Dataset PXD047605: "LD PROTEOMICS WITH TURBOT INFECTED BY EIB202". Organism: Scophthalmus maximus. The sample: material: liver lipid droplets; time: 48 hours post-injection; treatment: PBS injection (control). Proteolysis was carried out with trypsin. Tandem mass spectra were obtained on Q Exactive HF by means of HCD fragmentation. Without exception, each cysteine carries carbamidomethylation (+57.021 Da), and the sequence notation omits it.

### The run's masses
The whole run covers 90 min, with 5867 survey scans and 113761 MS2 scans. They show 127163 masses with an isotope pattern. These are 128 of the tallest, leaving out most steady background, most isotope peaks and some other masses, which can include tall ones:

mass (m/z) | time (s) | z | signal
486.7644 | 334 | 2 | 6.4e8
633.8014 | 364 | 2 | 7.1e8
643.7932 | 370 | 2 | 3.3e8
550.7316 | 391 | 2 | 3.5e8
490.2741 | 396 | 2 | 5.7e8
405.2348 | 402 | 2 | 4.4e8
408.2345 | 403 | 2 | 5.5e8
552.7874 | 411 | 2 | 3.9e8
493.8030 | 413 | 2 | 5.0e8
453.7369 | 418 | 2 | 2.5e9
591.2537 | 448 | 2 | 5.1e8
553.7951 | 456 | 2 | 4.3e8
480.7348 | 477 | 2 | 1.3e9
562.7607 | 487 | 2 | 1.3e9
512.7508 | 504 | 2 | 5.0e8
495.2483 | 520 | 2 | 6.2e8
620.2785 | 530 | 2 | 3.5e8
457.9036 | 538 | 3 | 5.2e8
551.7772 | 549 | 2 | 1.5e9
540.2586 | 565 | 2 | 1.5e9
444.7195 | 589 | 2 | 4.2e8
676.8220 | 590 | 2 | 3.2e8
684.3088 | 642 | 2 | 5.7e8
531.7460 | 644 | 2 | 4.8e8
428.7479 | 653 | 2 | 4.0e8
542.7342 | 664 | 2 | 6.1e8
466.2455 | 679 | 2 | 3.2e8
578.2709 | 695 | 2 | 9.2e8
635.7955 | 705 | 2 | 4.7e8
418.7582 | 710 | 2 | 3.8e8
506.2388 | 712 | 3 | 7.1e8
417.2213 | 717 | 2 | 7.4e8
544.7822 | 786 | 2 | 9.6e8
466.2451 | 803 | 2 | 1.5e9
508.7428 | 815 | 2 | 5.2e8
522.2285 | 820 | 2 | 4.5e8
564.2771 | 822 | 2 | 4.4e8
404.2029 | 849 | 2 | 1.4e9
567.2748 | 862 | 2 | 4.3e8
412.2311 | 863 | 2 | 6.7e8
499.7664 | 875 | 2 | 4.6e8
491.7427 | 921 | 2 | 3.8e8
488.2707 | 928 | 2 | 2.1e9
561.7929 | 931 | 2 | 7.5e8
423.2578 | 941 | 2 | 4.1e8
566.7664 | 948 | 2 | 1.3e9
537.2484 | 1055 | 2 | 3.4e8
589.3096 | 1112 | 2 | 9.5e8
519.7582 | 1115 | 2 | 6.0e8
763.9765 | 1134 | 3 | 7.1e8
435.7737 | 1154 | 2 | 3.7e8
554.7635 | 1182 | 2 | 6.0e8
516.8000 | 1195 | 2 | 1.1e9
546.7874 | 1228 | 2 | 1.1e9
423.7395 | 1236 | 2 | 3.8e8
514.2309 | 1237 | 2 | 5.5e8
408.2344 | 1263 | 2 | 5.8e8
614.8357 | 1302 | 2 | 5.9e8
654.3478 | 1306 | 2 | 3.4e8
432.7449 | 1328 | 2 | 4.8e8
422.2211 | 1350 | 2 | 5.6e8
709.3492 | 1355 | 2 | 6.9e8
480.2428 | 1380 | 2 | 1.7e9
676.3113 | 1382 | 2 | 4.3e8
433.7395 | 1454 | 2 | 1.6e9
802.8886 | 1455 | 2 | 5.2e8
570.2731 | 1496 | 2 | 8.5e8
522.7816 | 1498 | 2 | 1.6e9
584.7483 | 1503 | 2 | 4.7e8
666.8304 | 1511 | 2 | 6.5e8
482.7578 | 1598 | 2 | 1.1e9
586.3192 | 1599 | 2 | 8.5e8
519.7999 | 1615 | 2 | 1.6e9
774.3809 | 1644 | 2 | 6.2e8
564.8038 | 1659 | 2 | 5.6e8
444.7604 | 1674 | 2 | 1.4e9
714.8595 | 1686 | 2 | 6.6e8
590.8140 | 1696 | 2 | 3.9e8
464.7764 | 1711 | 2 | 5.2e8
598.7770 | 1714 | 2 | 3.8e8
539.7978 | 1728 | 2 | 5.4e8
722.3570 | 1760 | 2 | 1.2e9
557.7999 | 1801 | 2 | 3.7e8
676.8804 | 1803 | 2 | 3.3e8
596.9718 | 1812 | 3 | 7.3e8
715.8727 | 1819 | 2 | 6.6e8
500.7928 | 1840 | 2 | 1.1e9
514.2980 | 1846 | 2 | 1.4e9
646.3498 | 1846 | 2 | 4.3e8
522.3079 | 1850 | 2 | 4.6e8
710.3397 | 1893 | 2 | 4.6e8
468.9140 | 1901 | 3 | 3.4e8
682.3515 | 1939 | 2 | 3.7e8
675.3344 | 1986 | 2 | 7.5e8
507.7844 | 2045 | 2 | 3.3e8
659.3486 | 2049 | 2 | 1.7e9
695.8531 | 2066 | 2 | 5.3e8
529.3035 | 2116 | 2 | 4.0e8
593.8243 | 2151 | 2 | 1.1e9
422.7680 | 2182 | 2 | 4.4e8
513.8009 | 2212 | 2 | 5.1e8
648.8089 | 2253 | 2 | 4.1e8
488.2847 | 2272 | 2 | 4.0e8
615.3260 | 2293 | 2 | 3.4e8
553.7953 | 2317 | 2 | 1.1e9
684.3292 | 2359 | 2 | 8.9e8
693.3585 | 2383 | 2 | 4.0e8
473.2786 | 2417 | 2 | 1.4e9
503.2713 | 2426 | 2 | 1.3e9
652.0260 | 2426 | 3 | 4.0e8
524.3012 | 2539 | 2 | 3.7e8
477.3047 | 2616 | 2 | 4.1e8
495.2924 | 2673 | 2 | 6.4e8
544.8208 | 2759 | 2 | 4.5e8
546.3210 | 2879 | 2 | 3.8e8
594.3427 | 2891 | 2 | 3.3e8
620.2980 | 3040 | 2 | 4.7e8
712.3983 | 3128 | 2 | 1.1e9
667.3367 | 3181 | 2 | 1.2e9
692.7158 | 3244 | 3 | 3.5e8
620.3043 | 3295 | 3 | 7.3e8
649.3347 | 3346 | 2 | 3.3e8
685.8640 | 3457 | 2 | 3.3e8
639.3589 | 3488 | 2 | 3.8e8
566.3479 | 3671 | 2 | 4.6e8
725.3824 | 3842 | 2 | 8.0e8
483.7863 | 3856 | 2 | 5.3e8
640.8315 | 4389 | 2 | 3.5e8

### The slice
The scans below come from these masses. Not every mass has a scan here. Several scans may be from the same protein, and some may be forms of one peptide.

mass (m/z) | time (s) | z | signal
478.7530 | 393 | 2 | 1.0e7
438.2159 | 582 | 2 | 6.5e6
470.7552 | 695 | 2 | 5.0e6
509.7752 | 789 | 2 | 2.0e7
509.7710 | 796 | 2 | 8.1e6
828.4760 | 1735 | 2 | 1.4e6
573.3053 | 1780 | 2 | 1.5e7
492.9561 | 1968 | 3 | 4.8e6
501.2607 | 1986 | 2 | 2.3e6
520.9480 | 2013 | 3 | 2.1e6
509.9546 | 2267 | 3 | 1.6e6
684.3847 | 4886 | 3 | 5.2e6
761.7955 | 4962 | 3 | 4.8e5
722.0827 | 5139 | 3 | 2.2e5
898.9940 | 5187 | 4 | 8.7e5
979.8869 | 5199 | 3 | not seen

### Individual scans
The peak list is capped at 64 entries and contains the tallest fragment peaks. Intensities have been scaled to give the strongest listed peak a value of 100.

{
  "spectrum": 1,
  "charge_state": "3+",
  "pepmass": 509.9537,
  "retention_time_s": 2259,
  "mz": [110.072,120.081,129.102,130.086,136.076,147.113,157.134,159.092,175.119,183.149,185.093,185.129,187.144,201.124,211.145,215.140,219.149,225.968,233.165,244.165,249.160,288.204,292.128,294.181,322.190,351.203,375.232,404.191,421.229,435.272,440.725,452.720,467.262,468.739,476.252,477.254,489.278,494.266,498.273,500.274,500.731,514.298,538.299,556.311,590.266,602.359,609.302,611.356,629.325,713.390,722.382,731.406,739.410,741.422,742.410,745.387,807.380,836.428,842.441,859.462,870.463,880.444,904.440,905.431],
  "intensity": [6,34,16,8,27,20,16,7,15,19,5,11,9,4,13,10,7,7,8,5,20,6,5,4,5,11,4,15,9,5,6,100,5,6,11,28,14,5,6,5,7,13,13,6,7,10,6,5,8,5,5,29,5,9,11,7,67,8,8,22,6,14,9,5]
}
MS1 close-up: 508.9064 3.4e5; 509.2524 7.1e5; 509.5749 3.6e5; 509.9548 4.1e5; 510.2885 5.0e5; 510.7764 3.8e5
Likeliest peptide: LAAAGATIQELNTVR (very strong, 99%)
Protein: Glycerate kinase (glyctk, A0A2U9BF46)
Matched peaks: 731.406 y(6); 859.462 y(7); 157.134 a(2); 175.119 y(1); 489.278 y(4); 538.299 b(7)-H2O; 185.129 b(2); 602.359 y(5); 421.229 y(7)-H2O^2+; 842.441 y(7)-NH3; 556.311 b(7); 713.390 y(6)-H2O; 375.232 y(3)
Probably mixed in: ALNIDFATR (2+), giving 609.302 y(5); 722.382 y(6); 745.387 b(7); 836.428 y(7)

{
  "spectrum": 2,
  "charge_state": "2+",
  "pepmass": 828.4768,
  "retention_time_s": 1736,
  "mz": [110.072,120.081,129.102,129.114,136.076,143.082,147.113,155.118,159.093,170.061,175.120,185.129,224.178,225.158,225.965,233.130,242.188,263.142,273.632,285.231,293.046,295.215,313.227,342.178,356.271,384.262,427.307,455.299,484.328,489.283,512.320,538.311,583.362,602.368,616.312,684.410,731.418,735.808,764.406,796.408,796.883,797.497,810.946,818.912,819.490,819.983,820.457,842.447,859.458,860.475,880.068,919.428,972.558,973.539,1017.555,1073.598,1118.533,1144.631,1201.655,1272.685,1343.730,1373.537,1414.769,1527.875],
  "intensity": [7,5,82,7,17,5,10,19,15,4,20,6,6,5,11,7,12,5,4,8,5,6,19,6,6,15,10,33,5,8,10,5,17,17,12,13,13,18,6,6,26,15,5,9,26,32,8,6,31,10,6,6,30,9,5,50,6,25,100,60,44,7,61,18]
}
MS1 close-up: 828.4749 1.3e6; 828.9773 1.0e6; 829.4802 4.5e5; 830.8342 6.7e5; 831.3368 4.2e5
Relative to scan 1, the neutral mass is about 128.10 Da heavier. The peaks in common include that scan's y(1), y(4), y(5), y(6) and y(7). Shifted by that mass: that scan's b(2) to 313.227 (b(3) here), b(7) to 684.410 (b(8) here).
Likeliest peptide: KLAAAGATIQELNTVR (very strong, 99%)
Protein: Glycerate kinase (glyctk, A0A2U9BF46)
Matched peaks: 1201.655 y(11); 1414.769 y(14); 1272.685 y(12); 1073.598 y(9); 1343.730 y(13); 455.299 b(5); 859.458 y(7); 972.558 y(8); 1144.631 y(10); 175.120 y(1); 313.227 b(3); 1527.875 y(15); 583.362 b(7); 602.368 y(5); 384.262 b(4); 797.497 b(9); 684.410 b(8); 731.418 y(6); 242.188 b(2); 512.320 b(6); 427.307 a(5); 285.231 a(3); 489.283 y(4); 129.114 R immonium; 185.129 int(LA); 224.178 b(2)-H2O; 842.447 y(7)-NH3; 295.215 b(3)-H2O; 143.082 int(AA); 225.158 b(2)-NH3; 484.328 a(6)

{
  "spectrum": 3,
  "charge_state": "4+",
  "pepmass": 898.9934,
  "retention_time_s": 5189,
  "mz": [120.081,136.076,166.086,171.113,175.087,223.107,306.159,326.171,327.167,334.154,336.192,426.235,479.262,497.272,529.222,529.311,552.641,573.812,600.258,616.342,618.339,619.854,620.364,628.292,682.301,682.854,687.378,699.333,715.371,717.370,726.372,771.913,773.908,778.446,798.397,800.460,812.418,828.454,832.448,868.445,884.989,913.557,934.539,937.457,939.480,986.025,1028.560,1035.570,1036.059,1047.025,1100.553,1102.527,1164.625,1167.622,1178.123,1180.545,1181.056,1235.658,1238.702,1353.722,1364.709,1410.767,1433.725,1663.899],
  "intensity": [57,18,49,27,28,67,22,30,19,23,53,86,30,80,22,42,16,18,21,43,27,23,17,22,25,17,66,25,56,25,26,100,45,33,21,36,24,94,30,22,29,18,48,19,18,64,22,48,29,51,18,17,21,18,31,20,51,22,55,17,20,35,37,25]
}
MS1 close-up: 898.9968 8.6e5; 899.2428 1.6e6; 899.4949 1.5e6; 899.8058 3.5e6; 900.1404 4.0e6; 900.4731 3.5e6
Likeliest peptide: GGGLAHYAHPAQVVALILSDVIGDPLDLIASGPTVR (strong, 90%)
Protein: Glycerate kinase (glyctk, A0A2U9BF46)
Matched peaks: 771.913 b(16)^2+; 828.454 b(17)^2+; 687.378 y(7); 986.025 b(20)^2+; 715.371 b(15)^2+; 1238.702 y(12); 1035.570 b(21)^2+; 616.342 y(6); 529.311 y(5); 800.460 y(8); 1410.767 y(14); 1178.123 b(24)^2+; 326.171 int(DPL); 884.989 b(18)^2+; 619.854 y(12)^2+; 1028.560 y(10); 913.557 y(9); 136.076 Y immonium; 1353.722 y(13); 552.641 b(17)^3+

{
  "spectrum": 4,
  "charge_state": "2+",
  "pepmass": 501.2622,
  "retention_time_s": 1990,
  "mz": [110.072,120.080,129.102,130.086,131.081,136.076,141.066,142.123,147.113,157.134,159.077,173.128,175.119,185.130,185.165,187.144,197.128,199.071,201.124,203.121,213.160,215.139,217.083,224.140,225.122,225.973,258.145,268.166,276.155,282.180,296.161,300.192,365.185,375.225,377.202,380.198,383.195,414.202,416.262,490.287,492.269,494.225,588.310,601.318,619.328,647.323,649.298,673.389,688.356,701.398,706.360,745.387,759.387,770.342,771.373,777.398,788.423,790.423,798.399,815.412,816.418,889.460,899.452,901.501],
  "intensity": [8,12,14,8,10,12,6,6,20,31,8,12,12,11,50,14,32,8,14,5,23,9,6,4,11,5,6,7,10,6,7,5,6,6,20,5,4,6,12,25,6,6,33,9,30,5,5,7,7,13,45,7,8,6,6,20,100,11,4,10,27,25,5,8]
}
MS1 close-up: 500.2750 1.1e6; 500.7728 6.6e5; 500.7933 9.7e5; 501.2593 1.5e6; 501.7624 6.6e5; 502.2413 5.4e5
Likeliest peptide: (pyro)-QLASELTEK (very strong, 99%)
Protein: Glycerate kinase (glyctk, A0A2U9BF46)
Matched peaks: 706.360 y(6); 197.128 a(2); 619.328 y(5); 490.287 y(4); 377.202 y(3); 777.398 y(7); 147.113 y(1); 129.102 y(1)-H2O; 225.122 b(2); 276.155 y(2); 601.318 y(5)-H2O; 130.086 y(1)-NH3; 759.387 y(7)-H2O; 688.356 y(6)-H2O; 296.161 b(3); 268.166 a(3); 258.145 y(2)-H2O; 365.185 b(4)-H2O; 494.225 b(5)-H2O; 380.198 y(7)-H2O^2+; 383.195 b(4)
Probably mixed in: VLSIGDGIAR (2+), giving 175.119 y(1); 213.160 b(2); 300.192 b(3); 416.262 y(4); 588.310 y(6); 701.398 y(7); 788.423 y(8)

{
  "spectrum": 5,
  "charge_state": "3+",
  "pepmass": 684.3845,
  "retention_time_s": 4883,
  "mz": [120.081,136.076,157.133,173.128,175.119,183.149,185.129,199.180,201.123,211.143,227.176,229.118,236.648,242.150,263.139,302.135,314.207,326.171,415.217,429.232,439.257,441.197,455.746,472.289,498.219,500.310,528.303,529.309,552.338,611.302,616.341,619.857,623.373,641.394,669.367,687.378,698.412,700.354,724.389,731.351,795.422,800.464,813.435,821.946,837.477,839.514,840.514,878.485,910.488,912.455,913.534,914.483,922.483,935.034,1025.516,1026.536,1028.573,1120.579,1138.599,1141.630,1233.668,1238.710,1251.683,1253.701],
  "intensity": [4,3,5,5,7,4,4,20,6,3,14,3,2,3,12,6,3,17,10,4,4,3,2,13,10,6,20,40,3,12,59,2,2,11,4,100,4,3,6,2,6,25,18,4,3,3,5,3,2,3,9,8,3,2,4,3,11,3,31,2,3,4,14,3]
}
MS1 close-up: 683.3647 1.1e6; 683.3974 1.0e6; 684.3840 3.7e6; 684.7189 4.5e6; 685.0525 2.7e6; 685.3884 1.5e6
Relative to scan 3, this peptide measures about 1541.81 Da lighter. Recurring here: that scan's y(5), y(6), y(7), y(8), y(10), y(12) and y(12)^2+.
Likeliest peptide: ILSDVIGDPLDLIASGPTVR (very strong, 99%)
Protein: Glycerate kinase (glyctk, A0A2U9BF46)
Matched peaks: 687.378 y(7); 616.341 y(6); 529.309 y(5); 1138.599 b(11); 800.464 y(8); 199.180 a(2); 528.303 b(5); 813.435 b(8); 326.171 int(DPL); 1251.683 b(12); 227.176 b(2); 472.289 y(4); 1028.573 y(10); 415.217 int(LSDV); 175.119 y(1); 302.135 int(SDV); 795.422 b(8)-H2O; 201.123 int(LS); 500.310 a(5); 173.128 int(LS-CO); 157.133 int(IA-CO); 669.367 y(7)-H2O; 185.129 int(IA); 429.232 b(4); 439.257 int(PLDL); 1238.710 y(12); 183.149 int(PL-CO); 698.412 b(7); 552.338 int(PLDLI); 1120.579 b(11)-H2O; 441.197 int(DPLD); 314.207 b(3); 211.143 int(PL); 1233.668 b(12)-H2O; 229.118 int(LD); 623.373 b(6)-H2O; 236.648 y(4)^2+; 910.488 b(9); 619.857 y(12)^2+

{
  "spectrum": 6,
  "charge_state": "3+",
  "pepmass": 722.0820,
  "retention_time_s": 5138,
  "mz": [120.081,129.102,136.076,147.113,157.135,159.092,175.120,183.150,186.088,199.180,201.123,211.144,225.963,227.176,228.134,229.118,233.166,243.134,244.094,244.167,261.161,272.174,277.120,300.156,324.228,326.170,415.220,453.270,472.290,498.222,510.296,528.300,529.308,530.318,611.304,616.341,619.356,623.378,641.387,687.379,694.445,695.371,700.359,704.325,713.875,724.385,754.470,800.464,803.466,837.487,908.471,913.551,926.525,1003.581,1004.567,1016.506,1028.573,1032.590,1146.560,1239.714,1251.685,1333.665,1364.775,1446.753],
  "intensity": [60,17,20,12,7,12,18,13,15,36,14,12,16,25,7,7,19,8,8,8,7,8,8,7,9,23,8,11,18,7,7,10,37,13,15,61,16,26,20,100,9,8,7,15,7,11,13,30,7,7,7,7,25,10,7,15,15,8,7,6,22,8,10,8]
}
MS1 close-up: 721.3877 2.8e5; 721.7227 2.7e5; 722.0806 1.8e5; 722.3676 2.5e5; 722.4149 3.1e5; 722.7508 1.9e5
Relative to scan 5, this peptide measures about 113.09 Da heavier. Recurring here: scan 5's b(2), y(1), y(4), y(5), y(6), y(7), y(8) and y(10). Moved by the same mass: that scan's b(5) to 641.387 (b(6) here), b(8) to 926.525 (b(9) here), b(11) to 1251.685 (b(12) here), b(12) to 1364.775 (b(13) here).
Likeliest peptide: LILSDVIGDPLDLIASGPTVR (very strong, 99%)
Protein: Glycerate kinase (glyctk, A0A2U9BF46)
Matched peaks: 687.379 y(7); 616.341 y(6); 529.308 y(5); 199.180 a(2); 800.464 y(8); 623.378 b(6)-H2O; 926.525 b(9); 227.176 b(2); 326.170 int(DPL); 1251.685 b(12); 641.387 b(6); 175.120 y(1); 472.290 y(4); 1028.573 y(10); 201.123 int(LS); 183.150 int(PL-CO); 754.470 b(7); 211.144 int(PL); 1364.775 b(13); 415.220 int(LSDV); 913.551 y(9); 229.118 int(LD); 228.134 y(4)-NH3^2+

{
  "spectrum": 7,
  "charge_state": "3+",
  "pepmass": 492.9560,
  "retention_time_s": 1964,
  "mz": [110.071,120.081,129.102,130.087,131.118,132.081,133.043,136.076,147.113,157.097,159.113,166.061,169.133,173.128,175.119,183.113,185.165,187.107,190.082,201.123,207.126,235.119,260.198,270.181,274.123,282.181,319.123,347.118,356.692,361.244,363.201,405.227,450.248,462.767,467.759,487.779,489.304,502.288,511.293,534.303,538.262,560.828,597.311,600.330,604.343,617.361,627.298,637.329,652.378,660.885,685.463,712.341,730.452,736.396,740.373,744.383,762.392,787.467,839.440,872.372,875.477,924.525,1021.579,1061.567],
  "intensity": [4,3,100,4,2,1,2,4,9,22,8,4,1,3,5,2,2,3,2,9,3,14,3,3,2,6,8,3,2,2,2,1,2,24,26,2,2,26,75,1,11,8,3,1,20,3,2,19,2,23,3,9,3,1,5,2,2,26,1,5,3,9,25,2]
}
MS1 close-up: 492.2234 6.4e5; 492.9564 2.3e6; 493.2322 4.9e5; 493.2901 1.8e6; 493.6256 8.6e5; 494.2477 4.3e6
Likeliest peptide: GVISVPHGIQQTLK (very strong, 99%)
Protein: Glycerate kinase (glyctk, A0A2U9BF46)
Matched peaks: 129.102 a(2); 511.293 y(9)^2+; 787.467 y(7); 502.288 y(9)-H2O^2+; 1021.579 y(9); 462.767 y(8)^2+; 660.885 y(12)^2+; 157.097 b(2); 604.343 y(11)^2+; 235.119 int(PH); 924.525 y(8); 201.123 int(IS); 147.113 y(1); 159.113 int(SV-CO); 560.828 y(10)^2+; 110.071 H immonium; 130.087 y(1)-NH3; 173.128 int(IS-CO); 187.107 int(SV); 260.198 y(2); 207.126 int(PH-CO); 617.361 y(5); 730.452 y(6); 270.181 b(3); 183.113 int(IS-H2O); 652.378 y(12)-NH3^2+; 361.244 y(3); 489.304 y(4); 600.330 y(5)-NH3; 405.227 int(PHGI)

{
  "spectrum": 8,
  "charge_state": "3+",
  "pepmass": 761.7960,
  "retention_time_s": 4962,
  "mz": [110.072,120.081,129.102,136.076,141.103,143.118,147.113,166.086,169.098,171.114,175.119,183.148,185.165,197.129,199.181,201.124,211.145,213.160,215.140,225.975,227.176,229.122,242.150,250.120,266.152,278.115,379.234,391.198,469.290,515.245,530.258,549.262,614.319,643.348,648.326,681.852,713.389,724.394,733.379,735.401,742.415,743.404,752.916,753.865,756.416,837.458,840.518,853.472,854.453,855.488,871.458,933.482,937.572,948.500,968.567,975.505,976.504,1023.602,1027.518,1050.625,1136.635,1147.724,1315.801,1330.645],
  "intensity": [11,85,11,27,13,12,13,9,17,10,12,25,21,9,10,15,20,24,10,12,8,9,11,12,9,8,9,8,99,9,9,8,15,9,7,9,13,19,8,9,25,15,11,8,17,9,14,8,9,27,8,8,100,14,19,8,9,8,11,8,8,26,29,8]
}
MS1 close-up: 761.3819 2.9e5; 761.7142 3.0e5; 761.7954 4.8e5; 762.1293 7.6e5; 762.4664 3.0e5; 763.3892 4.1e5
Likeliest peptide: VLISGGGSALLPAPIPPILLQEK (strong, 90%)
Protein: Glycerate kinase (glyctk, A0A2U9BF46)
Matched peaks: 937.572 y(8); 469.290 y(8)^2+; 1315.801 y(12); 855.488 b(10); 742.415 b(9); 213.160 b(2); 185.165 a(2); 724.394 b(9)-H2O; 840.518 y(7); 147.113 y(1); 129.102 y(1)-H2O; 379.234 int(LPAP); 266.152 int(PAP)

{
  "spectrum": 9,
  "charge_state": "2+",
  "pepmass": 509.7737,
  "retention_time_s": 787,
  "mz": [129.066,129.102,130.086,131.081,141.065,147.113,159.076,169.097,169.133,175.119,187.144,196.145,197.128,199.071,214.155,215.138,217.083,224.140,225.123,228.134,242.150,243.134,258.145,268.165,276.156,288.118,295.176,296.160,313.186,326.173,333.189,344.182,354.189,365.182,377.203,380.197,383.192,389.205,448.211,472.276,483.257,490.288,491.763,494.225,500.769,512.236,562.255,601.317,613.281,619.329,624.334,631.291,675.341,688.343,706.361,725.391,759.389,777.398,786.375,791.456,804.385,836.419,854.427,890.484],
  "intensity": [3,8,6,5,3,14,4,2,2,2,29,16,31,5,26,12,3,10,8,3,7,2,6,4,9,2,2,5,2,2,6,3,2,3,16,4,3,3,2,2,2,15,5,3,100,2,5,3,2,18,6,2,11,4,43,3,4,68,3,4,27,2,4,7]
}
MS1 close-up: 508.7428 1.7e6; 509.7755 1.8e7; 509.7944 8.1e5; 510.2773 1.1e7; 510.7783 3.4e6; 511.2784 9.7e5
Against scan 4, this peptide measures about 17.02 Da heavier. Shared peaks include scan 4's y(1), y(2), y(3), y(4), y(5), y(6) and y(7). Moved by the same mass: that scan's b(2) to 242.150, b(3) to 313.186.
Likeliest peptide: QLASELTEK (very strong, 99%)
Protein: Glycerate kinase (glyctk, A0A2U9BF46)
Matched peaks: 500.769 parent-H2O^2+; 777.398 y(7); 706.361 y(6); 214.155 a(2); 619.329 y(5); 377.203 y(3); 490.288 y(4); 147.113 y(1); 224.140 b(2)-H2O; 276.156 y(2); 225.123 b(2)-NH3; 129.102 y(1)-H2O; 242.150 b(2); 890.484 y(8); 130.086 y(1)-NH3; 258.145 y(2)-H2O; 624.334 b(6)-H2O; 296.160 b(3)-NH3; 199.071 int(SE-H2O); 131.081 int(AS-CO); 854.427 b(8)-H2O; 759.389 y(7)-H2O; 159.076 int(AS); 380.197 y(7)-H2O^2+; 389.205 y(7)^2+; 383.192 b(4)-NH3; 217.083 int(SE); 601.317 y(5)-H2O; 141.065 int(AS-H2O); 295.176 b(3)-H2O; 472.276 y(4)-H2O; 313.186 b(3); 243.134 int(EL); 512.236 b(5)-NH3; 288.118 int(ASE)
Probably mixed in: TLELNDGTR (2+), giving 175.119 y(1); 215.138 b(2); 333.189 y(3); 344.182 b(3); 448.211 y(4); 562.255 y(5); 675.341 y(6); 804.385 y(7)

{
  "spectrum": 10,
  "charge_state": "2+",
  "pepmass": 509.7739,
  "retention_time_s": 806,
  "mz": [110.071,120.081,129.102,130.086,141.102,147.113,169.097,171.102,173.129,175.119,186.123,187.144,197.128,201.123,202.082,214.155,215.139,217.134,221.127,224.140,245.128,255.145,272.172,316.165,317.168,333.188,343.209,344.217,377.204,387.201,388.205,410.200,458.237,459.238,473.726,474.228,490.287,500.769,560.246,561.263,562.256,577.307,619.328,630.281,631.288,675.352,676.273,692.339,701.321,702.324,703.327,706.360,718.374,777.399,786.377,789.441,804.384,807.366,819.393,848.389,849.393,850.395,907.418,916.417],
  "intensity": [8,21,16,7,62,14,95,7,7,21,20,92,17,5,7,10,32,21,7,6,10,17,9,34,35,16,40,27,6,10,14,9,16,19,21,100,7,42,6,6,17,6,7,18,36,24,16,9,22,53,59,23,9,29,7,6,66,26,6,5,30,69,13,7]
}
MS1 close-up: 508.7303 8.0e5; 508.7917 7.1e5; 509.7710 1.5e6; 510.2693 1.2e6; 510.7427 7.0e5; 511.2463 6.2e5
Same precursor as scan 9 and at about the same time. The peaks in common include that scan's y(1), y(3), y(4), y(5), y(6) and y(7).
Likeliest peptide: QLASELTEK (strong, 90%)
Protein: Glycerate kinase (glyctk, A0A2U9BF46)
Matched peaks: 500.769 parent-H2O^2+; 777.399 y(7); 706.360 y(6); 129.102 y(1)-H2O; 147.113 y(1); 214.155 a(2); 490.287 y(4); 619.328 y(5); 130.086 y(1)-NH3; 377.204 y(3); 224.140 b(2)-H2O

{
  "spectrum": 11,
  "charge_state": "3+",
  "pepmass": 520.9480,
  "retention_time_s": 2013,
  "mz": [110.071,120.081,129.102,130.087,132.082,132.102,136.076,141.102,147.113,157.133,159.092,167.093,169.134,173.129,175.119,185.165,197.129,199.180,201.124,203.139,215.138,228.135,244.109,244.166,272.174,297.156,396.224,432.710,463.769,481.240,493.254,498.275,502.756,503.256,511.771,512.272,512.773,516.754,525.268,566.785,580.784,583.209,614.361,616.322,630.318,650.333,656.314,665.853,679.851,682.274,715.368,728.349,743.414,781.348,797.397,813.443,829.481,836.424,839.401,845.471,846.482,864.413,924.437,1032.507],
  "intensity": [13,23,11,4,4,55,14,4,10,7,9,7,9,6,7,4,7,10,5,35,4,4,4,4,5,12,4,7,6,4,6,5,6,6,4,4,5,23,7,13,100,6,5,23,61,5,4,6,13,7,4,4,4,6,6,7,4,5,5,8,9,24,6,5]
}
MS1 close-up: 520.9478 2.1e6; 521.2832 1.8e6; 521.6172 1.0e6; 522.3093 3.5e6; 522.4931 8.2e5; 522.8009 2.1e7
Likeliest peptide: GGGLAHYAHPAQVVAL (very strong, 99%)
Protein: Glycerate kinase (glyctk, A0A2U9BF46)
Matched peaks: 580.784 b(12)^2+; 630.318 b(13)^2+; 132.102 y(1); 203.139 y(2); 864.413 b(9); 516.754 b(11)^2+; 136.076 Y immonium; 110.071 H immonium; 679.851 b(14)^2+; 297.156 int(PAQ); 432.710 b(9)^2+; 493.254 b(6); 1032.507 b(11); 396.224 int(PAQV); 228.135 int(QV); 481.240 b(10)^2+; 656.314 b(7); 715.368 b(15)^2+

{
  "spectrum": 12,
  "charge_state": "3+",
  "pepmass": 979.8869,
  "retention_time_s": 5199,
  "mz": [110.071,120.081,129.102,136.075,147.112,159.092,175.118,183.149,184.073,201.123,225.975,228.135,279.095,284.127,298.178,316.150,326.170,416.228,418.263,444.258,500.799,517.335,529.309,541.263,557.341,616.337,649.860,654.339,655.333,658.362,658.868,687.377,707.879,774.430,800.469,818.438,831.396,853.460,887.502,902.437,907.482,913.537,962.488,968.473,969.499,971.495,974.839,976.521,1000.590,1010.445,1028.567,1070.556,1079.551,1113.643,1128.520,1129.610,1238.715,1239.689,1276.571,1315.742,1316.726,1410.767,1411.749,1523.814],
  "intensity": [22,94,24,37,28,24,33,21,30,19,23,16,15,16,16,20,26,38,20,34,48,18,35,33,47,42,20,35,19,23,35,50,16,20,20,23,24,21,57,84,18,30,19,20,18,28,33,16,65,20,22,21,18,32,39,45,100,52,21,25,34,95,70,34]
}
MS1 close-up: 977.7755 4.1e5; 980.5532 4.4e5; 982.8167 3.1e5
Compared with scan 3, the neutral mass is about 655.31 Da lighter. Recurring here: scan 3's y(5), y(6), y(7), y(8), y(9), y(10), y(12) and y(14). Shifted by that mass, divided by the ion's charge: scan 3's b(16)^2+ to 444.258 (b(9)^2+ here), b(17)^2+ to 500.799 (b(10)^2+ here), b(18)^2+ to 557.341 (b(11)^2+ here), b(20)^2+ to 658.362 (b(13)^2+ here).
Likeliest peptide: AHPAQVVALILSDVIGDPLDLIASGPTVR (very strong, 99%)
Protein: Glycerate kinase (glyctk, A0A2U9BF46)
Matched peaks: 1238.715 y(12); 1410.767 y(14); 1000.590 b(10); 887.502 b(9); 687.377 y(7); 500.799 b(10)^2+; 557.341 b(11)^2+; 616.337 y(6); 529.309 y(5); 658.868 b(13)^2+ M+1; 1523.814 y(15); 1316.726 y(26)^2+; 444.258 b(9)^2+; 175.118 y(1); 913.537 y(9); 326.170 int(DPL); 1315.742 b(13); 658.362 b(13)^2+; 1028.567 y(10); 110.071 H immonium; 800.469 y(8); 316.150 int(LSD); 774.430 b(8); 649.860 b(13)-NH3^2+; 201.123 int(LS); 298.178 int(PTV); 228.135 y(4)-NH3^2+

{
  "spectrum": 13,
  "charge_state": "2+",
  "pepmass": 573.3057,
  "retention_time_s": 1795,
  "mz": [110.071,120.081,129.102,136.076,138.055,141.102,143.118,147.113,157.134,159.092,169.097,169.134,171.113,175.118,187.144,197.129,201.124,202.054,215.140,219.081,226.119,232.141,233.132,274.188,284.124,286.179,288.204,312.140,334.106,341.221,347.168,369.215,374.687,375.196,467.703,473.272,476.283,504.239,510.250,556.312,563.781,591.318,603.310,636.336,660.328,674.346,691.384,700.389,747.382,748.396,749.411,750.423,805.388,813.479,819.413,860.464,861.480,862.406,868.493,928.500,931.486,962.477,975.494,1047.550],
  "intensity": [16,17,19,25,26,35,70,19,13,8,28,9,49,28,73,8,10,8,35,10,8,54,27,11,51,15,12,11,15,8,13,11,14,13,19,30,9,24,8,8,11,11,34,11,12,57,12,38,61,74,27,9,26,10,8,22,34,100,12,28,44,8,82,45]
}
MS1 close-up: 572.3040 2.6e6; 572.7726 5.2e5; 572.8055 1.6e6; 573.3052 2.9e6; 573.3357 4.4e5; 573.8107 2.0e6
Likeliest peptide: AVLGMAVEAER (very strong, 99%)
Protein: Glycerate kinase (glyctk, A0A2U9BF46)
Matched peaks: 862.406 y(8); 975.494 y(9); 143.118 a(2); 674.346 y(6); 171.113 b(2); 603.310 y(5); 175.118 y(1); 805.388 y(7); 504.239 y(4); 375.196 y(3); 341.221 b(4)

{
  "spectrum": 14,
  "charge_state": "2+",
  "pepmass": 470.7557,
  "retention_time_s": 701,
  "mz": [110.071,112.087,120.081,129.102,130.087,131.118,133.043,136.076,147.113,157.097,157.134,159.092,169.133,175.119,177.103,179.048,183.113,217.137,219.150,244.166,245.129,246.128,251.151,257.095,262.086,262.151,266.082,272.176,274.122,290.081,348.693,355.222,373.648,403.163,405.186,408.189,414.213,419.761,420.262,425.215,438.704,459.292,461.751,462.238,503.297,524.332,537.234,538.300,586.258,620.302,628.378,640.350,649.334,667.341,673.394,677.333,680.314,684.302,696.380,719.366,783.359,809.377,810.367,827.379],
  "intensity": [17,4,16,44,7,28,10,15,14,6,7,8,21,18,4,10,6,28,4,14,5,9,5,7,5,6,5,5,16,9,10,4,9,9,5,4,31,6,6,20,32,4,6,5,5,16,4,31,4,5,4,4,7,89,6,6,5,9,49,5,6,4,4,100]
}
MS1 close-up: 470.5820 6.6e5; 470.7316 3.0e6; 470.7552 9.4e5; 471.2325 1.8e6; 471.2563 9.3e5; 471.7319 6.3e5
Likeliest peptide: IMGDHLVR (strong, 85%); alternatively none of these (very weak, 15%)
Protein: Glycerate kinase (glyctk, A0A2U9BF46)
Matched peaks: 696.380 y(6); 414.213 y(7)^2+; 217.137 a(2); 175.119 y(1); 110.071 H immonium; 524.332 y(4); 348.693 y(6)^2+; 461.751 parent-H2O^2+; 245.129 b(2); 462.238 parent-NH3^2+; 112.087 R-NH3 immonium
Probably mixed in: ICEIYSR (2+), giving 262.151 y(2); 274.122 b(2); 403.163 b(3); 425.215 y(3); 538.300 y(4); 667.341 y(5)

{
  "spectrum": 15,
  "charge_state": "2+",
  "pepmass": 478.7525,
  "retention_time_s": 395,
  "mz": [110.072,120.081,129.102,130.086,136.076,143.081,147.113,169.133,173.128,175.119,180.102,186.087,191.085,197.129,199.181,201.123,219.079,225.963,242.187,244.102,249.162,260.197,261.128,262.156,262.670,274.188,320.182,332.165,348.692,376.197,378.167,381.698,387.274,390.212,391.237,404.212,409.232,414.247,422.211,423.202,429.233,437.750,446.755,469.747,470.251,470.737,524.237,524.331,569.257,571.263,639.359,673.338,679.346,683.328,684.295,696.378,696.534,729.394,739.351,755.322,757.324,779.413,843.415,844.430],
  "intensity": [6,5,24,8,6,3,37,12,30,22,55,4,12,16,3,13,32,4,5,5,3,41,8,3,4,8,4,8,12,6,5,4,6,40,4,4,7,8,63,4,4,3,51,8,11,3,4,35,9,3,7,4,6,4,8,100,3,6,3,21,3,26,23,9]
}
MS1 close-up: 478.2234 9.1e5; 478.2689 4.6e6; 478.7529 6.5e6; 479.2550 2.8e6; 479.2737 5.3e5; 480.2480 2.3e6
Relative to scan 14, the neutral mass is about 15.99 Da heavier. Shared peaks include scan 14's y(1), y(4), y(6) and y(6)^2+. Shifted by that mass, divided by the ion's charge: that scan's b(2) to 261.128, y(7)^2+ to 422.211.
Likeliest peptide: IM(ox)GDHLVR (very strong, 99%)
Protein: Glycerate kinase (glyctk, A0A2U9BF46)
Matched peaks: 696.378 y(6); 422.211 y(7)^2+; 446.755 parent-CH4SO^2+; 390.212 y(7)-CH4SO^2+; 524.331 y(4); 779.413 y(7)-CH4SO; 843.415 y(7); 175.119 y(1); 197.129 b(2)-CH4SO; 348.692 y(6)^2+; 469.747 parent-H2O^2+; 261.128 b(2); 274.188 y(2); 639.359 y(5); 387.274 y(3); 110.072 H immonium; 679.346 y(6)-NH3; 262.670 y(4)^2+; 423.202 int(GDHL); 320.182 y(5)^2+

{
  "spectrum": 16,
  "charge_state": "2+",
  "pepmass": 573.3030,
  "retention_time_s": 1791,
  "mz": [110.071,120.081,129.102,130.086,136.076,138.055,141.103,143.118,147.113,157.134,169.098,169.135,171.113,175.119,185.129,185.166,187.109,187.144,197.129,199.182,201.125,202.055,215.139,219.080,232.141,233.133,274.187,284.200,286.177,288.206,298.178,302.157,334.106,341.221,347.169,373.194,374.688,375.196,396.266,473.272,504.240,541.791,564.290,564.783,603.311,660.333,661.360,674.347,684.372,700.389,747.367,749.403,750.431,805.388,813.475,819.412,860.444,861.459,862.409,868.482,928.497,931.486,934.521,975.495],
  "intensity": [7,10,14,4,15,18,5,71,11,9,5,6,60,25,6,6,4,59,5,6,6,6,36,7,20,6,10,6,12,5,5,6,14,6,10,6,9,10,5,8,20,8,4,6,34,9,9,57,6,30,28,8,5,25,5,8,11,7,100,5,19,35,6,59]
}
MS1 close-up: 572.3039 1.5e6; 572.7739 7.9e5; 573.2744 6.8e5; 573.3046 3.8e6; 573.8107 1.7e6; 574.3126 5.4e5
The same precursor as scan 13 and at about the same time. The peaks in common include scan 13's y(1), y(3), y(4), y(5), y(6), y(7), y(8) and y(9).
Likeliest peptide: AVLGMAVEAER (very strong, 99%)
Protein: Glycerate kinase (glyctk, A0A2U9BF46)
Matched peaks: 862.409 y(8); 143.118 a(2); 171.113 b(2); 975.495 y(9); 674.347 y(6); 603.311 y(5); 175.119 y(1); 805.388 y(7); 504.240 y(4); 375.196 y(3); 341.221 b(4); 302.157 y(5)^2+; 564.783 parent-NH3^2+; 284.200 b(3)

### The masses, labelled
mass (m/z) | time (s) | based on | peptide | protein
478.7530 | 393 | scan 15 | IM(ox)GDHLVR | glyctk
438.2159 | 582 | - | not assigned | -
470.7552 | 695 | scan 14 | IMGDHLVR | glyctk
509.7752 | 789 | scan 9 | QLASELTEK | glyctk
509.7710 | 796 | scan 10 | QLASELTEK | glyctk
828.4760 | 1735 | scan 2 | KLAAAGATIQELNTVR | glyctk
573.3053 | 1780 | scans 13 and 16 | AVLGMAVEAER | glyctk
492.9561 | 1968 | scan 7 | GVISVPHGIQQTLK | glyctk
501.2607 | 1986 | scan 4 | (pyro)-QLASELTEK | glyctk
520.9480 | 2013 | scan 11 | GGGLAHYAHPAQVVAL | glyctk
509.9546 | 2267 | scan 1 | LAAAGATIQELNTVR | glyctk
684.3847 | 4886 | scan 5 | ILSDVIGDPLDLIASGPTVR | glyctk
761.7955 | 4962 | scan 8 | VLISGGGSALLPAPIPPILLQEK | glyctk
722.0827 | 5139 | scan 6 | LILSDVIGDPLDLIASGPTVR | glyctk
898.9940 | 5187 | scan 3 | GGGLAHYAHPAQVVALILSDVIGDPLDLIASGPTVR | glyctk
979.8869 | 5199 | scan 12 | AHPAQVVALILSDVIGDPLDLIASGPTVR | glyctk

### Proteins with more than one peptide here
- Scans 1, 2, 3, 4, 5, 6, 7, 8, 9, 10, 11, 12, 13, 14, 15 and 16: 12 peptides of Glycerate kinase (glyctk, A0A2U9BF46). These scans cover residues 90-122, 161-169, 174-196, 202-217 and 225-260 of its 532 residues.